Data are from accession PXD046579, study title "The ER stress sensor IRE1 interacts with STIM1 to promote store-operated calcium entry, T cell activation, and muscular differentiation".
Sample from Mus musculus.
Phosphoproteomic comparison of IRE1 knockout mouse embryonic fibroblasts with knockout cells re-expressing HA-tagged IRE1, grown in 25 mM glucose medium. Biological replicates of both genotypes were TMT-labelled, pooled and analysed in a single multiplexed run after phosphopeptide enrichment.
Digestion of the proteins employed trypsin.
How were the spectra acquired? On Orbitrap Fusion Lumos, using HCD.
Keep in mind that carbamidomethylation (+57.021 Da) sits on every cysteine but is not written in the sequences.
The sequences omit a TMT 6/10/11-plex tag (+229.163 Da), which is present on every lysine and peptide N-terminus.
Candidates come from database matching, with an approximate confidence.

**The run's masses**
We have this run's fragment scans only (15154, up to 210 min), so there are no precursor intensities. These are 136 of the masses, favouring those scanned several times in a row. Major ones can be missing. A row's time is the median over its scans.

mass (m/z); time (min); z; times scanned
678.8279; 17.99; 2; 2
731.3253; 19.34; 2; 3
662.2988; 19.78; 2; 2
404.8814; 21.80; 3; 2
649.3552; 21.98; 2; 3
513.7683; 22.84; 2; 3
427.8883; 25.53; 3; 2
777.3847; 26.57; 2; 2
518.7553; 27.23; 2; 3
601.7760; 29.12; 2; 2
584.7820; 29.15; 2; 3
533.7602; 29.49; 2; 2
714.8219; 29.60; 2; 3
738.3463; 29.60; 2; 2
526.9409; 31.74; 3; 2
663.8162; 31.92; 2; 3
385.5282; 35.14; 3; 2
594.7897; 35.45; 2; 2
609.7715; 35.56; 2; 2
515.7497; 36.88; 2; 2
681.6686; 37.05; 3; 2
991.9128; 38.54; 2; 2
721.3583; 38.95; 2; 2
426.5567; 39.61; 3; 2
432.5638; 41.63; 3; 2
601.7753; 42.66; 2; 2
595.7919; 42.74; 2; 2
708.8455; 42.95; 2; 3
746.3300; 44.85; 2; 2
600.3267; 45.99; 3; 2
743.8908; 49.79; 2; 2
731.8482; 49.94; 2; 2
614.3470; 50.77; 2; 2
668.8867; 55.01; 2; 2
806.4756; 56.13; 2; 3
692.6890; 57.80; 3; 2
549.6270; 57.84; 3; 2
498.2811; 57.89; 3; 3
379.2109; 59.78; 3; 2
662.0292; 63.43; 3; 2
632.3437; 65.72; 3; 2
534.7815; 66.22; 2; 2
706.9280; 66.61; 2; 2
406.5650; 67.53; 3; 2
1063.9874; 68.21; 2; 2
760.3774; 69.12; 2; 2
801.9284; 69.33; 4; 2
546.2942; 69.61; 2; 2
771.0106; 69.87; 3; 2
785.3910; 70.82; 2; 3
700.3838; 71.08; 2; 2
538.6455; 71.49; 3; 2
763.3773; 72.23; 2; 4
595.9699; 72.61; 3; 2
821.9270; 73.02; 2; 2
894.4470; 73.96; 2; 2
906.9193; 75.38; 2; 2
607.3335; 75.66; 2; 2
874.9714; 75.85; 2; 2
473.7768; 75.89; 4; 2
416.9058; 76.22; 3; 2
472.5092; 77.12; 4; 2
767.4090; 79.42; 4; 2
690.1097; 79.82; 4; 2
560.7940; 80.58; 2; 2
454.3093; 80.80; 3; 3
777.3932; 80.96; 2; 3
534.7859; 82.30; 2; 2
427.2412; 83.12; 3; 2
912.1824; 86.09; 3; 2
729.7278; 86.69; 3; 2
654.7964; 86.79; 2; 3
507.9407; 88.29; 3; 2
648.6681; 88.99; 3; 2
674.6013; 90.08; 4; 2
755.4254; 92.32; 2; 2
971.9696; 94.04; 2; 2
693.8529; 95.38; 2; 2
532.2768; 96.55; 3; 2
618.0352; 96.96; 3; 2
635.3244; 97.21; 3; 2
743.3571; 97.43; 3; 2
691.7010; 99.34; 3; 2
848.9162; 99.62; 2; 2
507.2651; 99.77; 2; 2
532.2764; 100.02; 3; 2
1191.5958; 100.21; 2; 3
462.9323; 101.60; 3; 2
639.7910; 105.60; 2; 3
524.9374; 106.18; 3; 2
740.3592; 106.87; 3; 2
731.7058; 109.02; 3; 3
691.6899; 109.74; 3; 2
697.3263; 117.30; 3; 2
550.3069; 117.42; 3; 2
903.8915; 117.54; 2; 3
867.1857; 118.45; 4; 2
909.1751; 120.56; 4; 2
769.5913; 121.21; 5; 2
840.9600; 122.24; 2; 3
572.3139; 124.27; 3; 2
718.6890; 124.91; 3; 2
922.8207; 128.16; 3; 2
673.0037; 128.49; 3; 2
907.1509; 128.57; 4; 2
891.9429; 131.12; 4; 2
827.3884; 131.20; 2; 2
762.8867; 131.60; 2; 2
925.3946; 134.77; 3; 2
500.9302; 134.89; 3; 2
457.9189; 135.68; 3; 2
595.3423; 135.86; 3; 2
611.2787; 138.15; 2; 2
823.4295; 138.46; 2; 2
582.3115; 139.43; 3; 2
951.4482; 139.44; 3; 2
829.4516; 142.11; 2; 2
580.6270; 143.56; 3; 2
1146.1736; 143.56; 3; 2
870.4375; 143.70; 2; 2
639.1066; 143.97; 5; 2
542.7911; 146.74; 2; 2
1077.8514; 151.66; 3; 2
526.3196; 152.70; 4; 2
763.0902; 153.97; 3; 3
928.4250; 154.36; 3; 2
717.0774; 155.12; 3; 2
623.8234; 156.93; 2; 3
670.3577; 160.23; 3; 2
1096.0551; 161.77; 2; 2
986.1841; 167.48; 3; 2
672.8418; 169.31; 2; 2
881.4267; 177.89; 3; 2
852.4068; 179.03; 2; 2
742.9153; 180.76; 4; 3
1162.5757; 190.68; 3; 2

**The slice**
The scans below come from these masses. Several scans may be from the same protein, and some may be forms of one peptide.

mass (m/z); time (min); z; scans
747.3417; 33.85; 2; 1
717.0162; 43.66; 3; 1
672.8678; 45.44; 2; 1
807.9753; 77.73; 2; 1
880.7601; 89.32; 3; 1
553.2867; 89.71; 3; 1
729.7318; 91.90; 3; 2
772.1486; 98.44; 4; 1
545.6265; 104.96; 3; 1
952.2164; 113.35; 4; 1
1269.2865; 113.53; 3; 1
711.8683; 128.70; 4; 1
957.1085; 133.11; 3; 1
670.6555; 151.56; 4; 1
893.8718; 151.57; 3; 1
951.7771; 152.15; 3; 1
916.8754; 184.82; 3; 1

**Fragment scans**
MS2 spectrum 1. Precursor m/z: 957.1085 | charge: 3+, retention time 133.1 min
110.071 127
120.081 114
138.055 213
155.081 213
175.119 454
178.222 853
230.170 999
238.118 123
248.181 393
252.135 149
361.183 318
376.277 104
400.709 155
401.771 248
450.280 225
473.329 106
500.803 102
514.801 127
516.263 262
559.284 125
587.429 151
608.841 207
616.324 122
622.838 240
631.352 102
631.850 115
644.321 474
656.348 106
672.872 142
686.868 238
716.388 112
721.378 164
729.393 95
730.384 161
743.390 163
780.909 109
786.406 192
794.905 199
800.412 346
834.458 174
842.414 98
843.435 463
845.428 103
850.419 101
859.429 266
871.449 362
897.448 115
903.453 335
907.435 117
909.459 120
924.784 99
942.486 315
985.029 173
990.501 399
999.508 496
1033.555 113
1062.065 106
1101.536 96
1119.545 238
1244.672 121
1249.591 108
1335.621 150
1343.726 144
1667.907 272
Plausible peptides:
* KGWS[Phospho]ESEQSEEFGGGIATM[Oxidation]ER (confident)
Protein: LIM domain and actin-binding protein 1 (Lima1, Q9ERG0)
Fragment annotation:
y(1)	175.119
y(8)	850.419
y(9)	907.435
b(1)	587.429
y(5)-CH4SO	559.284
y(7)-CH4SO	729.393
y(8)-CH4SO	786.406
y(9)-CH4SO	843.435
y(10)-CH4SO	990.501
y(11)-CH4SO	1119.545
y(13)-CH4SO	1335.621
b(4)-H3PO4(2+)	450.280
b(5)-H3PO4(2+)	514.801
b(7)-H3PO4	1244.672
b(7)-H3PO4(2+)	622.838
b(8)-H3PO4(2+)	686.868
b(9)-H3PO4(2+)	730.384
b(10)-H3PO4(2+)	794.905
b(11)-H3PO4(2+)	859.429
immonium F	120.081
intact tag	230.170

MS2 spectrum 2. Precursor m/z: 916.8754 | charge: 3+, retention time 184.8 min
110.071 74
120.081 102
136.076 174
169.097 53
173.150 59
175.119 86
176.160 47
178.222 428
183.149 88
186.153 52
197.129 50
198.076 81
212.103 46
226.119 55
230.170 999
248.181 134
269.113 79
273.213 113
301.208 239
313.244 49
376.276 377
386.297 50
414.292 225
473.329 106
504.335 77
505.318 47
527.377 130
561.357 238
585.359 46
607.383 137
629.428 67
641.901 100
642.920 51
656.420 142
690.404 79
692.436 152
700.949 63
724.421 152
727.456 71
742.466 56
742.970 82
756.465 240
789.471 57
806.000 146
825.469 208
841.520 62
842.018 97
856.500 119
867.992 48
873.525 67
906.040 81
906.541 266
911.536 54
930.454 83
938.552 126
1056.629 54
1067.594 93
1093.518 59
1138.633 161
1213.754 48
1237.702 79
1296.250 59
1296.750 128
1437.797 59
Plausible peptides:
* ALIEAEKVAQVAEITYGQK (confident)
Protein: Erlin-2 (Erlin2, Q8BFZ9)
Fragment annotation:
y(1)	376.276
y(2)	504.335
y(3)	561.357
y(4)	724.421
y(5)	825.469
y(6)	938.552
y(7)	1067.594
y(8)	1138.633
y(9)	1237.702
b(1)	301.208
b(2)	414.292
b(3)	527.377
b(4)	656.420
b(5)	727.456
b(6)	856.500
b(7)	1213.754
b(7)(2+)	607.383
b(9)(2+)	692.436
b(10)(2+)	756.465
b(11)(2+)	806.000
b(12)(2+)	841.520
b(13)(2+)	906.040
a(1)	273.213
a(2)	386.297
immonium Y	136.076
intact tag	230.170
b(12)(2+)+i	842.018

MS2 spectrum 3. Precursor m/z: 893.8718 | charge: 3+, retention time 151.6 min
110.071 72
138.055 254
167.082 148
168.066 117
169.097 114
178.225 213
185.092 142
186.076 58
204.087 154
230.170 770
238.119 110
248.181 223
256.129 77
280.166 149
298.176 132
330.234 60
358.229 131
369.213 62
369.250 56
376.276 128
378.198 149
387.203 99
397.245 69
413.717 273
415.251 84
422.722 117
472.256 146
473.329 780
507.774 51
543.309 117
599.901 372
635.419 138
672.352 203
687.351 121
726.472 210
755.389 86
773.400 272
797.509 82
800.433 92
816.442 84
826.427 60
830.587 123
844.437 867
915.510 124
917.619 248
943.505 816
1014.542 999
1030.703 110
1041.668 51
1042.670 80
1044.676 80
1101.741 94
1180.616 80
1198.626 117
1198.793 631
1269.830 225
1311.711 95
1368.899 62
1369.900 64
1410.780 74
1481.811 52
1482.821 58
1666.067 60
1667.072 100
Plausible peptides:
* QGQETAVAPSLVAPALSKPK (confident)
Protein: Microtubule-associated protein RP/EB family member 1 (Mapre1, Q61166)
Fragment annotation:
y(1)	376.276
y(2)	473.329
y(3)	830.587
y(4)	917.619
y(5)	1030.703
y(6)	1101.741
y(7)	1198.793
y(7)(2+)	599.901
y(8)	1269.830
y(8)(2+)	635.419
y(9)	1368.899
y(12)	1666.067
b(1)	358.229
b(2)	415.251
b(3)	543.309
b(4)	672.352
b(5)	773.400
b(6)	844.437
b(7)	943.505
b(8)	1014.542
b(10)	1198.626
b(11)	1311.711
b(12)	1410.780
b(13)	1481.811
b(5)-H2O	755.389
b(6)-H2O	826.427
b(10)-H2O	1180.616
a(1)	330.234
a(6)	816.442
a(7)	915.510
internal PS-H2O	167.082
internal AP	169.097
internal PS	185.092
internal APS-H2O	238.119
internal APS	256.129
internal PSL-H2O	280.166
internal PSL	298.176
internal APSL	369.213
internal PSLV	397.245
internal PALSK	726.472
intact tag	230.170
y(9)+i	1369.900
b(13)+i	1482.821
y(12)+i	1667.072

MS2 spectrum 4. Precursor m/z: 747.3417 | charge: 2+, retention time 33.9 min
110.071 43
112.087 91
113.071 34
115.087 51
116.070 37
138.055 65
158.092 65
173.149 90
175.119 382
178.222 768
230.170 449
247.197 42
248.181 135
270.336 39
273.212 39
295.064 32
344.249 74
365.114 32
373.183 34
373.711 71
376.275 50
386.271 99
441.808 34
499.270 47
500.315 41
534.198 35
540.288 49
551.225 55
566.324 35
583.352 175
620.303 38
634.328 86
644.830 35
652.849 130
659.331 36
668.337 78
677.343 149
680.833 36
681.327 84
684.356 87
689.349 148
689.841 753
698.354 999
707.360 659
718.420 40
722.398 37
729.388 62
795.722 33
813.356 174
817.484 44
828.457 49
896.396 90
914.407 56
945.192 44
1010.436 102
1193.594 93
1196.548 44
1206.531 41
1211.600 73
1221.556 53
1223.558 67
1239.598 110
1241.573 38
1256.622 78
Plausible peptides:
* RNT[Phospho]YVCSER (confident)
Protein: MAP/microtubule affinity-regulating kinase 3 (Mark3, Q03141)
Fragment annotation:
y(1)	175.119
y(4)	551.225
y(6)	813.356
b(1)	386.271
b(2)	500.315
b(3)	681.327
y(1)-NH3	158.092
y(3)-H2O	373.183
y(4)-NH3	534.198
y(7)-H3PO4	896.396
y(8)-H3PO4	1010.436
b(3)-H3PO4	583.352
b(4)-H3PO4(2+)	373.711
precursor-H3PO4(2+)	698.354
immonium R-NH3	112.087
intact tag	230.170

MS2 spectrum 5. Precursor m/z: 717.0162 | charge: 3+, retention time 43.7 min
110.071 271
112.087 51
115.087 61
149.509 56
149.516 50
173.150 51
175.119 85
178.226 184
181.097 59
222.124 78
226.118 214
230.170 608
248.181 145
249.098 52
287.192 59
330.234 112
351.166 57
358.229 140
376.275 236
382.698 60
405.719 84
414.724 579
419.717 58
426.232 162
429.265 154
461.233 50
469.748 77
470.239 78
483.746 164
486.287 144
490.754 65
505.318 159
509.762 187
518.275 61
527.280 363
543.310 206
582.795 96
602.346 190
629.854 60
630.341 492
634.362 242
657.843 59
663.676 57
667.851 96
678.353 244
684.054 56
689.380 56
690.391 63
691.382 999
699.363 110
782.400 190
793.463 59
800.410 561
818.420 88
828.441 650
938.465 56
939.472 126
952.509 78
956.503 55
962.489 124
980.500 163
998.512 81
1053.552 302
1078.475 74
Plausible peptides:
* GAAGGSSTPT[Phospho]PQHGEEK (tentative)
* GAAGGSST[Phospho]PTPQHGEEK (tentative)
The peaks do not settle the modification site.
Protein: Leucine zipper putative tumor suppressor 3 (Lzts3, A2AHG0)
Fragment annotation (first sequence):
y(1)	376.275
y(2)	505.318
y(3)	634.362
y(4)	691.382
y(5)	828.441
y(5)(2+)	414.724
y(6)	956.503
y(7)	1053.552
y(7)(2+)	527.280
b(1)	287.192
b(2)	358.229
b(3)	429.265
b(4)	486.287
b(5)	543.310
b(6)	630.341
b(8)	818.420
y(5)-H2O(2+)	405.719
y(6)-NH3	939.472
y(6)-H2O(2+)	469.748
y(6)-NH3(2+)	470.239
y(7)-H2O(2+)	518.275
y(10)-H3PO4(2+)	667.851
b(7)-H2O	699.363
b(8)-H2O	800.410
b(10)-H3PO4	998.512
b(10)-H2O	1078.475
a(2)	330.234
a(6)	602.346
internal PQ	226.118
immonium H	110.071
intact tag	230.170

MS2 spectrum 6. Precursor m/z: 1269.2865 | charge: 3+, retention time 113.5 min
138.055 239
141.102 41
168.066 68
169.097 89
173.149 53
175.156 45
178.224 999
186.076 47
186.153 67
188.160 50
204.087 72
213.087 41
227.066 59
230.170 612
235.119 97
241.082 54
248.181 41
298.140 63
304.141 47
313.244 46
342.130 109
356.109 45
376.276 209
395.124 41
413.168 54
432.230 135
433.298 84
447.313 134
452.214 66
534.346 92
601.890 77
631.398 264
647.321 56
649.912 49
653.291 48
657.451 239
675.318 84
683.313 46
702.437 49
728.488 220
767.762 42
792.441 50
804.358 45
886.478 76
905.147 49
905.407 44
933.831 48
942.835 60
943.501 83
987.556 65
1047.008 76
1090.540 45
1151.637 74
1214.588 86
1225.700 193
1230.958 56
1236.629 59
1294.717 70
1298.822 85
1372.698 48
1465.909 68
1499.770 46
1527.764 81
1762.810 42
Plausible peptides:
* SDNEETLGRPAQPPNAGESPHS[Phospho]PGVEDAPIAK (fairly confident)
Protein: LIM domain and actin-binding protein 1 (Lima1, Q9ERG0)
Fragment annotation:
y(1)	376.276
y(2)	447.313
y(4)	657.451
y(5)	728.488
y(10)	1225.700
b(2)	432.230
b(4)	675.318
b(5)	804.358
b(6)	905.407
b(12)	1527.764
b(18)(2+)	1047.008
y(11)-H3PO4	1294.717
b(9)-NH3	1214.588
a(4)	647.321
a(12)	1499.770
precursor-H3PO4(3+)	1236.629
internal EDAP	413.168
intact tag	230.170

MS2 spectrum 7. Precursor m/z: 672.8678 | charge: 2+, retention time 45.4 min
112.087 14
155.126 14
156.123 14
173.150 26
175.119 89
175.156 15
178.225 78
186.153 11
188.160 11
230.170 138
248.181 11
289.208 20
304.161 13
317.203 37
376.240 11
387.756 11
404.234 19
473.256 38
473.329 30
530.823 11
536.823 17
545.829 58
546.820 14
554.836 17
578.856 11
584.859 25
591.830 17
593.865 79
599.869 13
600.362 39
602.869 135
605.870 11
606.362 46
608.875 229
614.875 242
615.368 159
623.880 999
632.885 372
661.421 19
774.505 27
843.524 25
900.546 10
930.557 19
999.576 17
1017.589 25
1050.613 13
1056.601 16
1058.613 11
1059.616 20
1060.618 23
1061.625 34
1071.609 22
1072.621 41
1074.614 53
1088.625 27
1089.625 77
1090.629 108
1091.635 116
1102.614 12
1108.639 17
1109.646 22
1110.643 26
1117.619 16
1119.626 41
Plausible peptides:
* SSS[Phospho]LKER (confident)
Protein: LIM domain and actin-binding protein 1 (Lima1, Q9ERG0)
Fragment annotation:
y(1)	175.119
y(2)	304.161
y(3)	661.421
y(4)	774.505
y(4)(2+)	387.756
b(1)	317.203
b(2)	404.234
y(5)-H3PO4	843.524
y(6)-H3PO4	930.557
b(3)-H3PO4	473.256
b(6)-H3PO4(2+)	536.823
a(1)	289.208
a(2)	376.240
precursor-H3PO4(2+)	623.880
immonium R-NH3	112.087
intact tag	230.170

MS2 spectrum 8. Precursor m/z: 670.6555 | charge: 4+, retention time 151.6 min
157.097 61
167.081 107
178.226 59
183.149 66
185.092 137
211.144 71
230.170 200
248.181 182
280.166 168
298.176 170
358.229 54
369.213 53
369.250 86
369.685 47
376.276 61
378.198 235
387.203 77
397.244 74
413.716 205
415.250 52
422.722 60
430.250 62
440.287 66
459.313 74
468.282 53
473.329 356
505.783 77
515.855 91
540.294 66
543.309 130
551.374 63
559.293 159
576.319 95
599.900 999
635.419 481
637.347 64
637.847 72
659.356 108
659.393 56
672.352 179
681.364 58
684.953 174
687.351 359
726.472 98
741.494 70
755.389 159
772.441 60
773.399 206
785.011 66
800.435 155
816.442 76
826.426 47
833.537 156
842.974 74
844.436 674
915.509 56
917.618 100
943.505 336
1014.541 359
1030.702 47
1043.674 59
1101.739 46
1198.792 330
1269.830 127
Same neutral mass as scan 3, in a different charge state and at about the same time. Shared peaks include scan 3's y(2), y(4), y(5), y(6), y(7), y(7)(2+), y(8) and y(8)(2+).
Plausible peptides:
* QGQETAVAPSLVAPALSKPK (confident)
Protein: Microtubule-associated protein RP/EB family member 1 (Mapre1, Q61166)
Fragment annotation:
y(1)	376.276
y(2)	473.329
y(4)	917.618
y(4)(2+)	459.313
y(5)	1030.702
y(5)(2+)	515.855
y(6)	1101.739
y(6)(2+)	551.374
y(7)	1198.792
y(7)(2+)	599.900
y(8)	1269.830
y(8)(2+)	635.419
y(9)(2+)	684.953
y(10)(2+)	741.494
y(11)(2+)	785.011
y(12)(2+)	833.537
b(1)	358.229
b(2)	415.250
b(3)	543.309
b(4)	672.352
b(5)	773.399
b(6)	844.436
b(7)	943.505
b(8)	1014.541
b(2)-H2O	397.244
b(5)-H2O	755.389
b(6)-H2O	826.426
a(6)	816.442
a(7)	915.509
internal PS-CO	157.097
internal PS-H2O	167.081
internal PS	185.092
internal PSL-H2O	280.166
internal PSL	298.176
internal APSL	369.213
internal PSLVA	468.282
internal PALSK	726.472
intact tag	230.170

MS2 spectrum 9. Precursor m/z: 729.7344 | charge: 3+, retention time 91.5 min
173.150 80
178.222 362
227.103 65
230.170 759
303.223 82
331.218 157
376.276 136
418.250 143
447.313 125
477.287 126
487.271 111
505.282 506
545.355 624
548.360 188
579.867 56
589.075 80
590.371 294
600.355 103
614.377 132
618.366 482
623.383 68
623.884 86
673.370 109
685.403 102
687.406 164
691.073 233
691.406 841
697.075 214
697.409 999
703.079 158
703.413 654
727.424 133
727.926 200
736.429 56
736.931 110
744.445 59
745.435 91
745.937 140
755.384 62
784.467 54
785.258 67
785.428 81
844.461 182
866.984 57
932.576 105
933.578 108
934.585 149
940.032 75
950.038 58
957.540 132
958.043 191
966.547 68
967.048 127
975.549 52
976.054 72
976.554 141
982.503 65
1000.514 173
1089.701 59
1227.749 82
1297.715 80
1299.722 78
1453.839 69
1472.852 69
Plausible peptides:
* TSSLPESS[Phospho]PSKTAK (fairly confident)
Protein: LIM domain and actin-binding protein 1 (Lima1, Q9ERG0)
Fragment annotation:
y(1)	376.276
y(2)	447.313
y(3)	548.360
y(6)	1089.701
y(6)(2+)	545.355
b(1)	331.218
b(2)	418.250
b(3)	505.282
b(4)	618.366
b(6)	844.461
y(7)-H3PO4(2+)	579.867
y(8)-H3PO4(2+)	623.383
y(10)-H3PO4(2+)	736.429
b(3)-H2O	487.271
b(4)-H2O	600.355
b(5)-H2O	697.409
b(8)-H3PO4	1000.514
a(1)	303.223
a(3)	477.287
a(4)	590.371
precursor-H3PO4(3+)	697.075
internal PE	227.103
intact tag	230.170
y(8)-H3PO4(2+)+i	623.884

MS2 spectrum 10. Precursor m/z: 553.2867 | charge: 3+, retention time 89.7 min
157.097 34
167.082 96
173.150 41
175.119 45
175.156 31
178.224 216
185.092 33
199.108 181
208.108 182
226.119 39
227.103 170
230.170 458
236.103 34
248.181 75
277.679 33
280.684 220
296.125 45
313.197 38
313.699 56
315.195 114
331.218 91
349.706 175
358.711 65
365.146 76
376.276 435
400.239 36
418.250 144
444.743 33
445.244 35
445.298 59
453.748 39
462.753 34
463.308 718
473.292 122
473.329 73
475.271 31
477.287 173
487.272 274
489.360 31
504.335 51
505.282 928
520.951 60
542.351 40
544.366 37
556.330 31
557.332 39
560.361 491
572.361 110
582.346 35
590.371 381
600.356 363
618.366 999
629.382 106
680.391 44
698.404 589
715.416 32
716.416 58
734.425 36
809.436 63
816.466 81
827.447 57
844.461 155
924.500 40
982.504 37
Relative to scan 9, this peptide measures about 529.34 Da lighter. Recurring here: that scan's b(1), b(2), b(3), b(4), b(6) and y(1). Moved by the same mass, divided by the ion's charge: that scan's y(6) to 560.361 (y(3) here), y(6)(2+) to 280.684 (y(3)(2+) here).
Plausible peptides:
* TSSLPESS[Phospho]PSK (confident)
Protein: LIM domain and actin-binding protein 1 (Lima1, Q9ERG0)
Fragment annotation:
y(1)	376.276
y(2)	463.308
y(3)	560.361
y(3)(2+)	280.684
b(1)	331.218
b(2)	418.250
b(3)	505.282
b(4)	618.366
b(5)	715.416
b(6)	844.461
y(2)-H2O	445.298
y(3)-H2O	542.351
y(4)-H3PO4	629.382
y(4)-H3PO4(2+)	315.195
y(5)-H3PO4	716.416
y(5)-H3PO4(2+)	358.711
b(2)-H2O	400.239
b(3)-H2O	487.272
b(4)-H2O	600.356
a(3)	477.287
a(4)	590.371
a(6)	816.466
internal PS-CO	157.097
internal PS-H2O	167.082
internal PS	185.092
internal PE-CO	199.108
internal PE	227.103
intact tag	230.170

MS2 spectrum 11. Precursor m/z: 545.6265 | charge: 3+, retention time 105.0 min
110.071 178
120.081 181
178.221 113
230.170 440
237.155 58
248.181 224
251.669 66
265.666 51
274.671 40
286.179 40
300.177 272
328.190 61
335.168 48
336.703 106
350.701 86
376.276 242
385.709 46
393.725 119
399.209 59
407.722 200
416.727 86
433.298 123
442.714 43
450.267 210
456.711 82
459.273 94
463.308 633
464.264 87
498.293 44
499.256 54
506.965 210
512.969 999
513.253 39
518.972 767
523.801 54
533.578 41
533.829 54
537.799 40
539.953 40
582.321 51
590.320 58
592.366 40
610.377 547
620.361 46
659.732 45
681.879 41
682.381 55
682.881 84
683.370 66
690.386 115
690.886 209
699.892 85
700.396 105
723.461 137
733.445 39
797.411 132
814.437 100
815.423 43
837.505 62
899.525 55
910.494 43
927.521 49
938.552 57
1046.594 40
Plausible peptides:
* SRGS[Phospho]TNLFSK (fairly confident)
Protein: MAP/microtubule affinity-regulating kinase 3 (Mark3, Q03141)
Fragment annotation:
y(1)	376.276
y(2)	463.308
y(3)	610.377
y(4)	723.461
y(5)	837.505
y(6)	938.552
b(2)(2+)	237.155
b(3)(2+)	265.666
b(6)(2+)	456.711
b(7)(2+)	513.253
y(3)-H2O	592.366
b(4)-H3PO4(2+)	300.177
b(5)-H3PO4	700.396
b(5)-H3PO4(2+)	350.701
b(6)-H3PO4	814.437
b(6)-H3PO4(2+)	407.722
b(7)-H3PO4	927.521
b(7)-H3PO4(2+)	464.264
b(8)-H3PO4(2+)	537.799
precursor-H3PO4(3+)	512.969
precursor-NH3(3+)	539.953
immonium F	120.081
intact tag	230.170

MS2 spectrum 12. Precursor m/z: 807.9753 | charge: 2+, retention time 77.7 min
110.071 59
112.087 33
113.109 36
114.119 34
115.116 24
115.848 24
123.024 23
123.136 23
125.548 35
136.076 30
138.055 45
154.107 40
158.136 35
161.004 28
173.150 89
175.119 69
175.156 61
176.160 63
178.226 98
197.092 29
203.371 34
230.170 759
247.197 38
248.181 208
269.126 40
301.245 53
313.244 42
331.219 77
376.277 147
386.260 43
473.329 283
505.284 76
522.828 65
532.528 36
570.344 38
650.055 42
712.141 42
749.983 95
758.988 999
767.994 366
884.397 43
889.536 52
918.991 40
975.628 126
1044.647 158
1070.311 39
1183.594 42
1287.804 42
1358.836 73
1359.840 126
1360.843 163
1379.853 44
Plausible peptides:
* TSSIKS[Phospho]PK (confident)
Protein: LIM domain and actin-binding protein 1 (Lima1, Q9ERG0)
Fragment annotation:
y(1)	376.277
y(2)	473.329
b(1)	331.219
b(3)	505.284
b(5)	975.628
b(6)-H3PO4	1044.647
b(6)-H3PO4(2+)	522.828
precursor-H3PO4(2+)	758.988
intact tag	230.170

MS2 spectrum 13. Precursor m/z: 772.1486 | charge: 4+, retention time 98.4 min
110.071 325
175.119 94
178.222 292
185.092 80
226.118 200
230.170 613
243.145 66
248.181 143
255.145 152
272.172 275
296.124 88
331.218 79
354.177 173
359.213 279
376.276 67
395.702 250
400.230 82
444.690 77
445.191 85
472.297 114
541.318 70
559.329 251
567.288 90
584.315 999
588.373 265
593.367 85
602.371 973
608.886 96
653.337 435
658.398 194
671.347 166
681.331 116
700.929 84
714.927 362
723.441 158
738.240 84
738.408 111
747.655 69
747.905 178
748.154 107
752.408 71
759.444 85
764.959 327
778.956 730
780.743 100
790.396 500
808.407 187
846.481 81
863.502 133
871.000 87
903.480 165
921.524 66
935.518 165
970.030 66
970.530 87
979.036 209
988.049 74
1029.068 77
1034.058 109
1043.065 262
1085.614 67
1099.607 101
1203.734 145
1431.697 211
Plausible peptides:
* ELSVTSKPQQPSESQLHS[Phospho]PSQPR (confident)
Protein: Transcription termination factor 2 (Ttf2, Q5NC05)
Fragment annotation:
y(1)	175.119
y(2)	272.172
y(3)	400.230
y(5)	584.315
y(7)(2+)	444.690
b(1)	359.213
b(2)	472.297
b(3)	559.329
b(4)	658.398
b(5)	759.444
b(6)	846.481
b(7)	1203.734
b(7)(2+)	602.371
b(9)(2+)	714.927
b(10)(2+)	778.956
b(12)(2+)	871.000
b(13)(2+)	935.518
b(14)(2+)	979.036
b(15)(2+)	1043.065
b(16)(2+)	1099.607
y(2)-NH3	255.145
y(5)-NH3	567.288
y(6)-H3PO4	653.337
y(7)-H3PO4	790.396
y(7)-H3PO4(2+)	395.702
y(8)-H3PO4	903.480
y(13)-H3PO4	1431.697
b(3)-H2O	541.318
b(7)-H2O(2+)	593.367
b(14)-H2O(2+)	970.030
b(14)-NH3(2+)	970.530
b(15)-H2O(2+)	1034.058
a(1)	331.218
precursor-H3PO4(4+)	747.655
internal PS	185.092
internal PQ	226.118
internal PQQ	354.177
immonium H	110.071
intact tag	230.170
y(7)(2+)+i	445.191
precursor-H3PO4(4+)+i	747.905
precursor-H3PO4(4+)+2i	748.154

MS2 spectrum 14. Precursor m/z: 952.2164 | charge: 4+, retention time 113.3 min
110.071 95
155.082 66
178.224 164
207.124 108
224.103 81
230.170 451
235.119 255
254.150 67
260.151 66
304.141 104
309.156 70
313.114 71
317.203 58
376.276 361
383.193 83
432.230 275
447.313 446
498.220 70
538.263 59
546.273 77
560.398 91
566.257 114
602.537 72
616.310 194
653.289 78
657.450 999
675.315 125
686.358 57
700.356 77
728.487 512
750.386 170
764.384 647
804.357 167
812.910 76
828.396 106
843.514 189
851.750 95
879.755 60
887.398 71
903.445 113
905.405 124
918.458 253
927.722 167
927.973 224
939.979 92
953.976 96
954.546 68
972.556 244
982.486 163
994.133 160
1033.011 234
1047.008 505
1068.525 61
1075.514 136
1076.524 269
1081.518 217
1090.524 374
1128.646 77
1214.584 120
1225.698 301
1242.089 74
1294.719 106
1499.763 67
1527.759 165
The same neutral mass as scan 6, in a different charge state and at about the same time. The peaks in common include that scan's b(6), b(12), b(18)(2+), y(1), y(2), y(4), y(5) and y(10).
Plausible peptides:
* SDNEETLGRPAQPPNAGESPHS[Phospho]PGVEDAPIAK (fairly confident)
* SDNEETLGRPAQPPNAGES[Phospho]PHSPGVEDAPIAK (doubtful)
The peaks do not settle the modification site.
Protein: LIM domain and actin-binding protein 1 (Lima1, Q9ERG0)
Fragment annotation (first sequence):
y(1)	376.276
y(2)	447.313
y(3)	560.398
y(4)	657.450
y(5)	728.487
y(6)	843.514
y(7)	972.556
y(9)	1128.646
y(10)	1225.698
b(1)	317.203
b(2)	432.230
b(3)	546.273
b(4)	675.315
b(5)	804.357
b(6)	905.405
b(8)	1075.514
b(9)(2+)	616.310
b(11)(2+)	700.356
b(12)	1527.759
b(12)(2+)	764.384
b(13)(2+)	812.910
b(15)(2+)	918.458
b(16)(2+)	953.976
b(17)(2+)	982.486
b(18)(2+)	1047.008
b(19)(2+)	1090.524
y(7)-H2O	954.546
y(11)-H3PO4	1294.719
b(6)-H2O	887.398
b(9)-NH3	1214.584
b(19)-H2O(2+)	1081.518
b(22)-H3PO4(2+)	1242.089
a(12)	1499.763
precursor-H3PO4(4+)	927.722
internal PG	155.082
internal PH-CO	207.124
internal PH	235.119
internal PGV	254.150
internal PPN	309.156
internal PGVE	383.193
internal PGVED	498.220
internal PPNAGE	566.257
immonium H	110.071
intact tag	230.170
precursor-H3PO4(4+)+i	927.973

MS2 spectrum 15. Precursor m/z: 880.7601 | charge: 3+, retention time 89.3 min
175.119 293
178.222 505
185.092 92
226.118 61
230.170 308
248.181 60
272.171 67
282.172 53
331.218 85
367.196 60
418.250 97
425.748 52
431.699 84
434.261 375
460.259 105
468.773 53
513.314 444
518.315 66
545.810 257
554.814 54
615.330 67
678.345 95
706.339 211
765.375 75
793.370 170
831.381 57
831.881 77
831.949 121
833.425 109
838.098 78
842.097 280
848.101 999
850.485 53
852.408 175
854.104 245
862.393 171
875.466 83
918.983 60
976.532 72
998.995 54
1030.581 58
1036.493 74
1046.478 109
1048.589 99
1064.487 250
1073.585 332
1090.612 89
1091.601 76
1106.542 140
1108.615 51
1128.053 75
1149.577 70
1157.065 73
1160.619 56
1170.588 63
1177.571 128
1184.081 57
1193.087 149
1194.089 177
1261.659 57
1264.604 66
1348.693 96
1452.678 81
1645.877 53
Plausible peptides:
* TSQCSSPSLSTSPGS[Phospho]PTRPQIR (tentative)
* TSQCSSPSLSTS[Phospho]PGSPTRPQIR (doubtful)
The peaks do not settle the modification site.
Protein: Zinc finger E-box-binding homeobox 1 (Zeb1, Q64318)
Fragment annotation (first sequence):
y(1)	175.119
y(4)	513.314
y(7)(2+)	434.261
b(1)	331.218
b(2)	418.250
b(4)	706.339
b(5)	793.370
b(8)	1064.487
b(9)	1177.571
b(10)	1264.604
b(12)	1452.678
y(7)-NH3	850.485
y(7)-NH3(2+)	425.748
y(8)-H3PO4(2+)	468.773
y(10)-H3PO4	1090.612
y(10)-H3PO4(2+)	545.810
y(16)-H3PO4(2+)	831.949
y(17)-H3PO4(2+)	875.466
y(18)-H3PO4(2+)	918.983
y(19)-H3PO4(2+)	998.995
y(21)-H3PO4(2+)	1106.542
b(6)-H2O	862.393
b(8)-H2O	1046.478
b(20)-H3PO4(2+)	1128.053
a(3)	518.315
a(4)	678.345
a(5)	765.375
a(8)	1036.493
a(9)	1149.577
precursor-H3PO4(3+)	848.101
internal SP	185.092
internal PQ	226.118
intact tag	230.170

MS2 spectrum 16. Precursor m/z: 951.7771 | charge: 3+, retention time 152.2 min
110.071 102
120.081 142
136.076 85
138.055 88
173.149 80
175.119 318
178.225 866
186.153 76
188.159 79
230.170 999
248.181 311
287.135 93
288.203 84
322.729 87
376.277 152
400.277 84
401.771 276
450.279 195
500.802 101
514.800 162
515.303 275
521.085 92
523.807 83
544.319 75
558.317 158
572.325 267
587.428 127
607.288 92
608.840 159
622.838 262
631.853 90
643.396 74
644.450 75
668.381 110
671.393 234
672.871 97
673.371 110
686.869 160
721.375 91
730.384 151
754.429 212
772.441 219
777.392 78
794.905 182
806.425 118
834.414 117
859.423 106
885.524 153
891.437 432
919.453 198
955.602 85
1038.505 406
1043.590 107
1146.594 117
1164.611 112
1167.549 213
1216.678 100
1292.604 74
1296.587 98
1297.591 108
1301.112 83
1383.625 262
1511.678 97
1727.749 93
Against scan 1, the neutral mass is about 15.99 Da lighter. Shared peaks include that scan's b(1) and y(1). Shifted by that mass: scan 1's y(8) to 834.414, y(9) to 891.437.
Plausible peptides:
* KGWS[Phospho]ESEQSEEFGGGIATMER (confident)
Protein: LIM domain and actin-binding protein 1 (Lima1, Q9ERG0)
Fragment annotation:
y(1)	175.119
y(5)	607.288
y(7)	777.392
y(8)	834.414
y(9)	891.437
y(10)	1038.505
y(11)	1167.549
y(12)	1296.587
y(13)	1383.625
y(14)	1511.678
y(16)	1727.749
b(1)	587.428
b(2)	644.450
b(2)(2+)	322.729
y(2)-NH3	287.135
b(4)-H3PO4(2+)	450.279
b(5)-H3PO4(2+)	514.800
b(6)-H3PO4(2+)	558.317
b(7)-H3PO4(2+)	622.838
b(8)-H3PO4(2+)	686.869
b(9)-H3PO4(2+)	730.384
b(10)-H3PO4(2+)	794.905
b(11)-H3PO4(2+)	859.423
immonium F	120.081
intact tag	230.170
y(12)+i	1297.591

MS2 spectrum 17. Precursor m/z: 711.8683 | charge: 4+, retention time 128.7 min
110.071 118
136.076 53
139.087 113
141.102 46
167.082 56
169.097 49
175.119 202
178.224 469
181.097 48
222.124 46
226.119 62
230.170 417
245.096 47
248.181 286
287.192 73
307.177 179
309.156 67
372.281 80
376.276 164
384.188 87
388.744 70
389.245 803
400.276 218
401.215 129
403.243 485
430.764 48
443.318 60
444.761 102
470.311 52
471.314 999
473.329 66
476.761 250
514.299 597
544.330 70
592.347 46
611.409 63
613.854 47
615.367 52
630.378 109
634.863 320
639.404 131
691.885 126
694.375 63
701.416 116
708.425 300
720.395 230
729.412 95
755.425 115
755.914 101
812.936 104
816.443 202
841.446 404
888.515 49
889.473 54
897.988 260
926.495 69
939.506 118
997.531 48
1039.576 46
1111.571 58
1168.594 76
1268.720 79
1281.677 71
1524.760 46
Plausible peptides:
* GIAPAS[Phospho]PM[Oxidation]LGNAGNPNKADIPER (confident)
Protein: MAP/microtubule affinity-regulating kinase 3 (Mark3, Q03141)
Fragment annotation:
y(1)	175.119
y(3)	401.215
y(4)	514.299
y(9)	1268.720
y(9)(2+)	634.863
y(10)(2+)	691.885
y(11)(2+)	720.395
y(12)(2+)	755.914
y(13)(2+)	812.936
y(14)(2+)	841.446
y(15)(2+)	897.988
b(1)	287.192
b(2)	400.276
b(3)	471.314
b(5)	639.404
y(3)-NH3	384.188
y(15)-NH3(2+)	889.473
b(6)-H3PO4	708.425
a(2)	372.281
a(3)	443.318
a(5)	611.409
internal AP-CO	141.102
internal AP	169.097
internal PM[Oxidation]	245.096
internal KAD	544.330
internal PNKAD	755.425
intact tag	230.170

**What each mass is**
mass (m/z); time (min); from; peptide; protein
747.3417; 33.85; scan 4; RNT[Phospho]YVCSER; Mark3
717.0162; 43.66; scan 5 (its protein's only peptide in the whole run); GAAGGSSTPT[Phospho]PQHGEEK (site uncertain); Lzts3 (rests on one peptide)
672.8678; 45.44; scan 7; SSS[Phospho]LKER; Lima1
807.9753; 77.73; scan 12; TSSIKS[Phospho]PK; Lima1
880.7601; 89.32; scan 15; TSQCSSPSLSTSPGS[Phospho]PTRPQIR (site uncertain); Zeb1
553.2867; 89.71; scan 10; TSSLPESS[Phospho]PSK; Lima1
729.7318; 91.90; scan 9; TSSLPESS[Phospho]PSKTAK; Lima1
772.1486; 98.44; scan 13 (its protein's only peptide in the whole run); ELSVTSKPQQPSESQLHS[Phospho]PSQPR; Ttf2 (rests on one peptide)
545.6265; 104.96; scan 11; SRGS[Phospho]TNLFSK; Mark3
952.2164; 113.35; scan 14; SDNEETLGRPAQPPNAGESPHS[Phospho]PGVEDAPIAK (site uncertain); Lima1
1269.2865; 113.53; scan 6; SDNEETLGRPAQPPNAGESPHS[Phospho]PGVEDAPIAK; Lima1
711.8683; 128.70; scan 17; GIAPAS[Phospho]PM[Oxidation]LGNAGNPNKADIPER; Mark3
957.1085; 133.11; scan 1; KGWS[Phospho]ESEQSEEFGGGIATM[Oxidation]ER; Lima1
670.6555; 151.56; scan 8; QGQETAVAPSLVAPALSKPK; Mapre1
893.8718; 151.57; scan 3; QGQETAVAPSLVAPALSKPK; Mapre1
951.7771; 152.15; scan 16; KGWS[Phospho]ESEQSEEFGGGIATMER; Lima1
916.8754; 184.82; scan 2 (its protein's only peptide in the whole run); ALIEAEKVAQVAEITYGQK; Erlin2 (rests on one peptide)

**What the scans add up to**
- Scans 1, 6, 7, 9, 10, 12, 14 and 16: 6 peptides of LIM domain and actin-binding protein 1 (Lima1, Q9ERG0). These scans cover residues 365-378, 467-498, 579-585, 597-604 and 612-632 of its 753 residues.
- Scans 4, 11 and 17: 3 peptides of MAP/microtubule affinity-regulating kinase 3 (Mark3, Q03141). These scans cover residues 464-486, 505-513 and 598-607 of its 753 residues.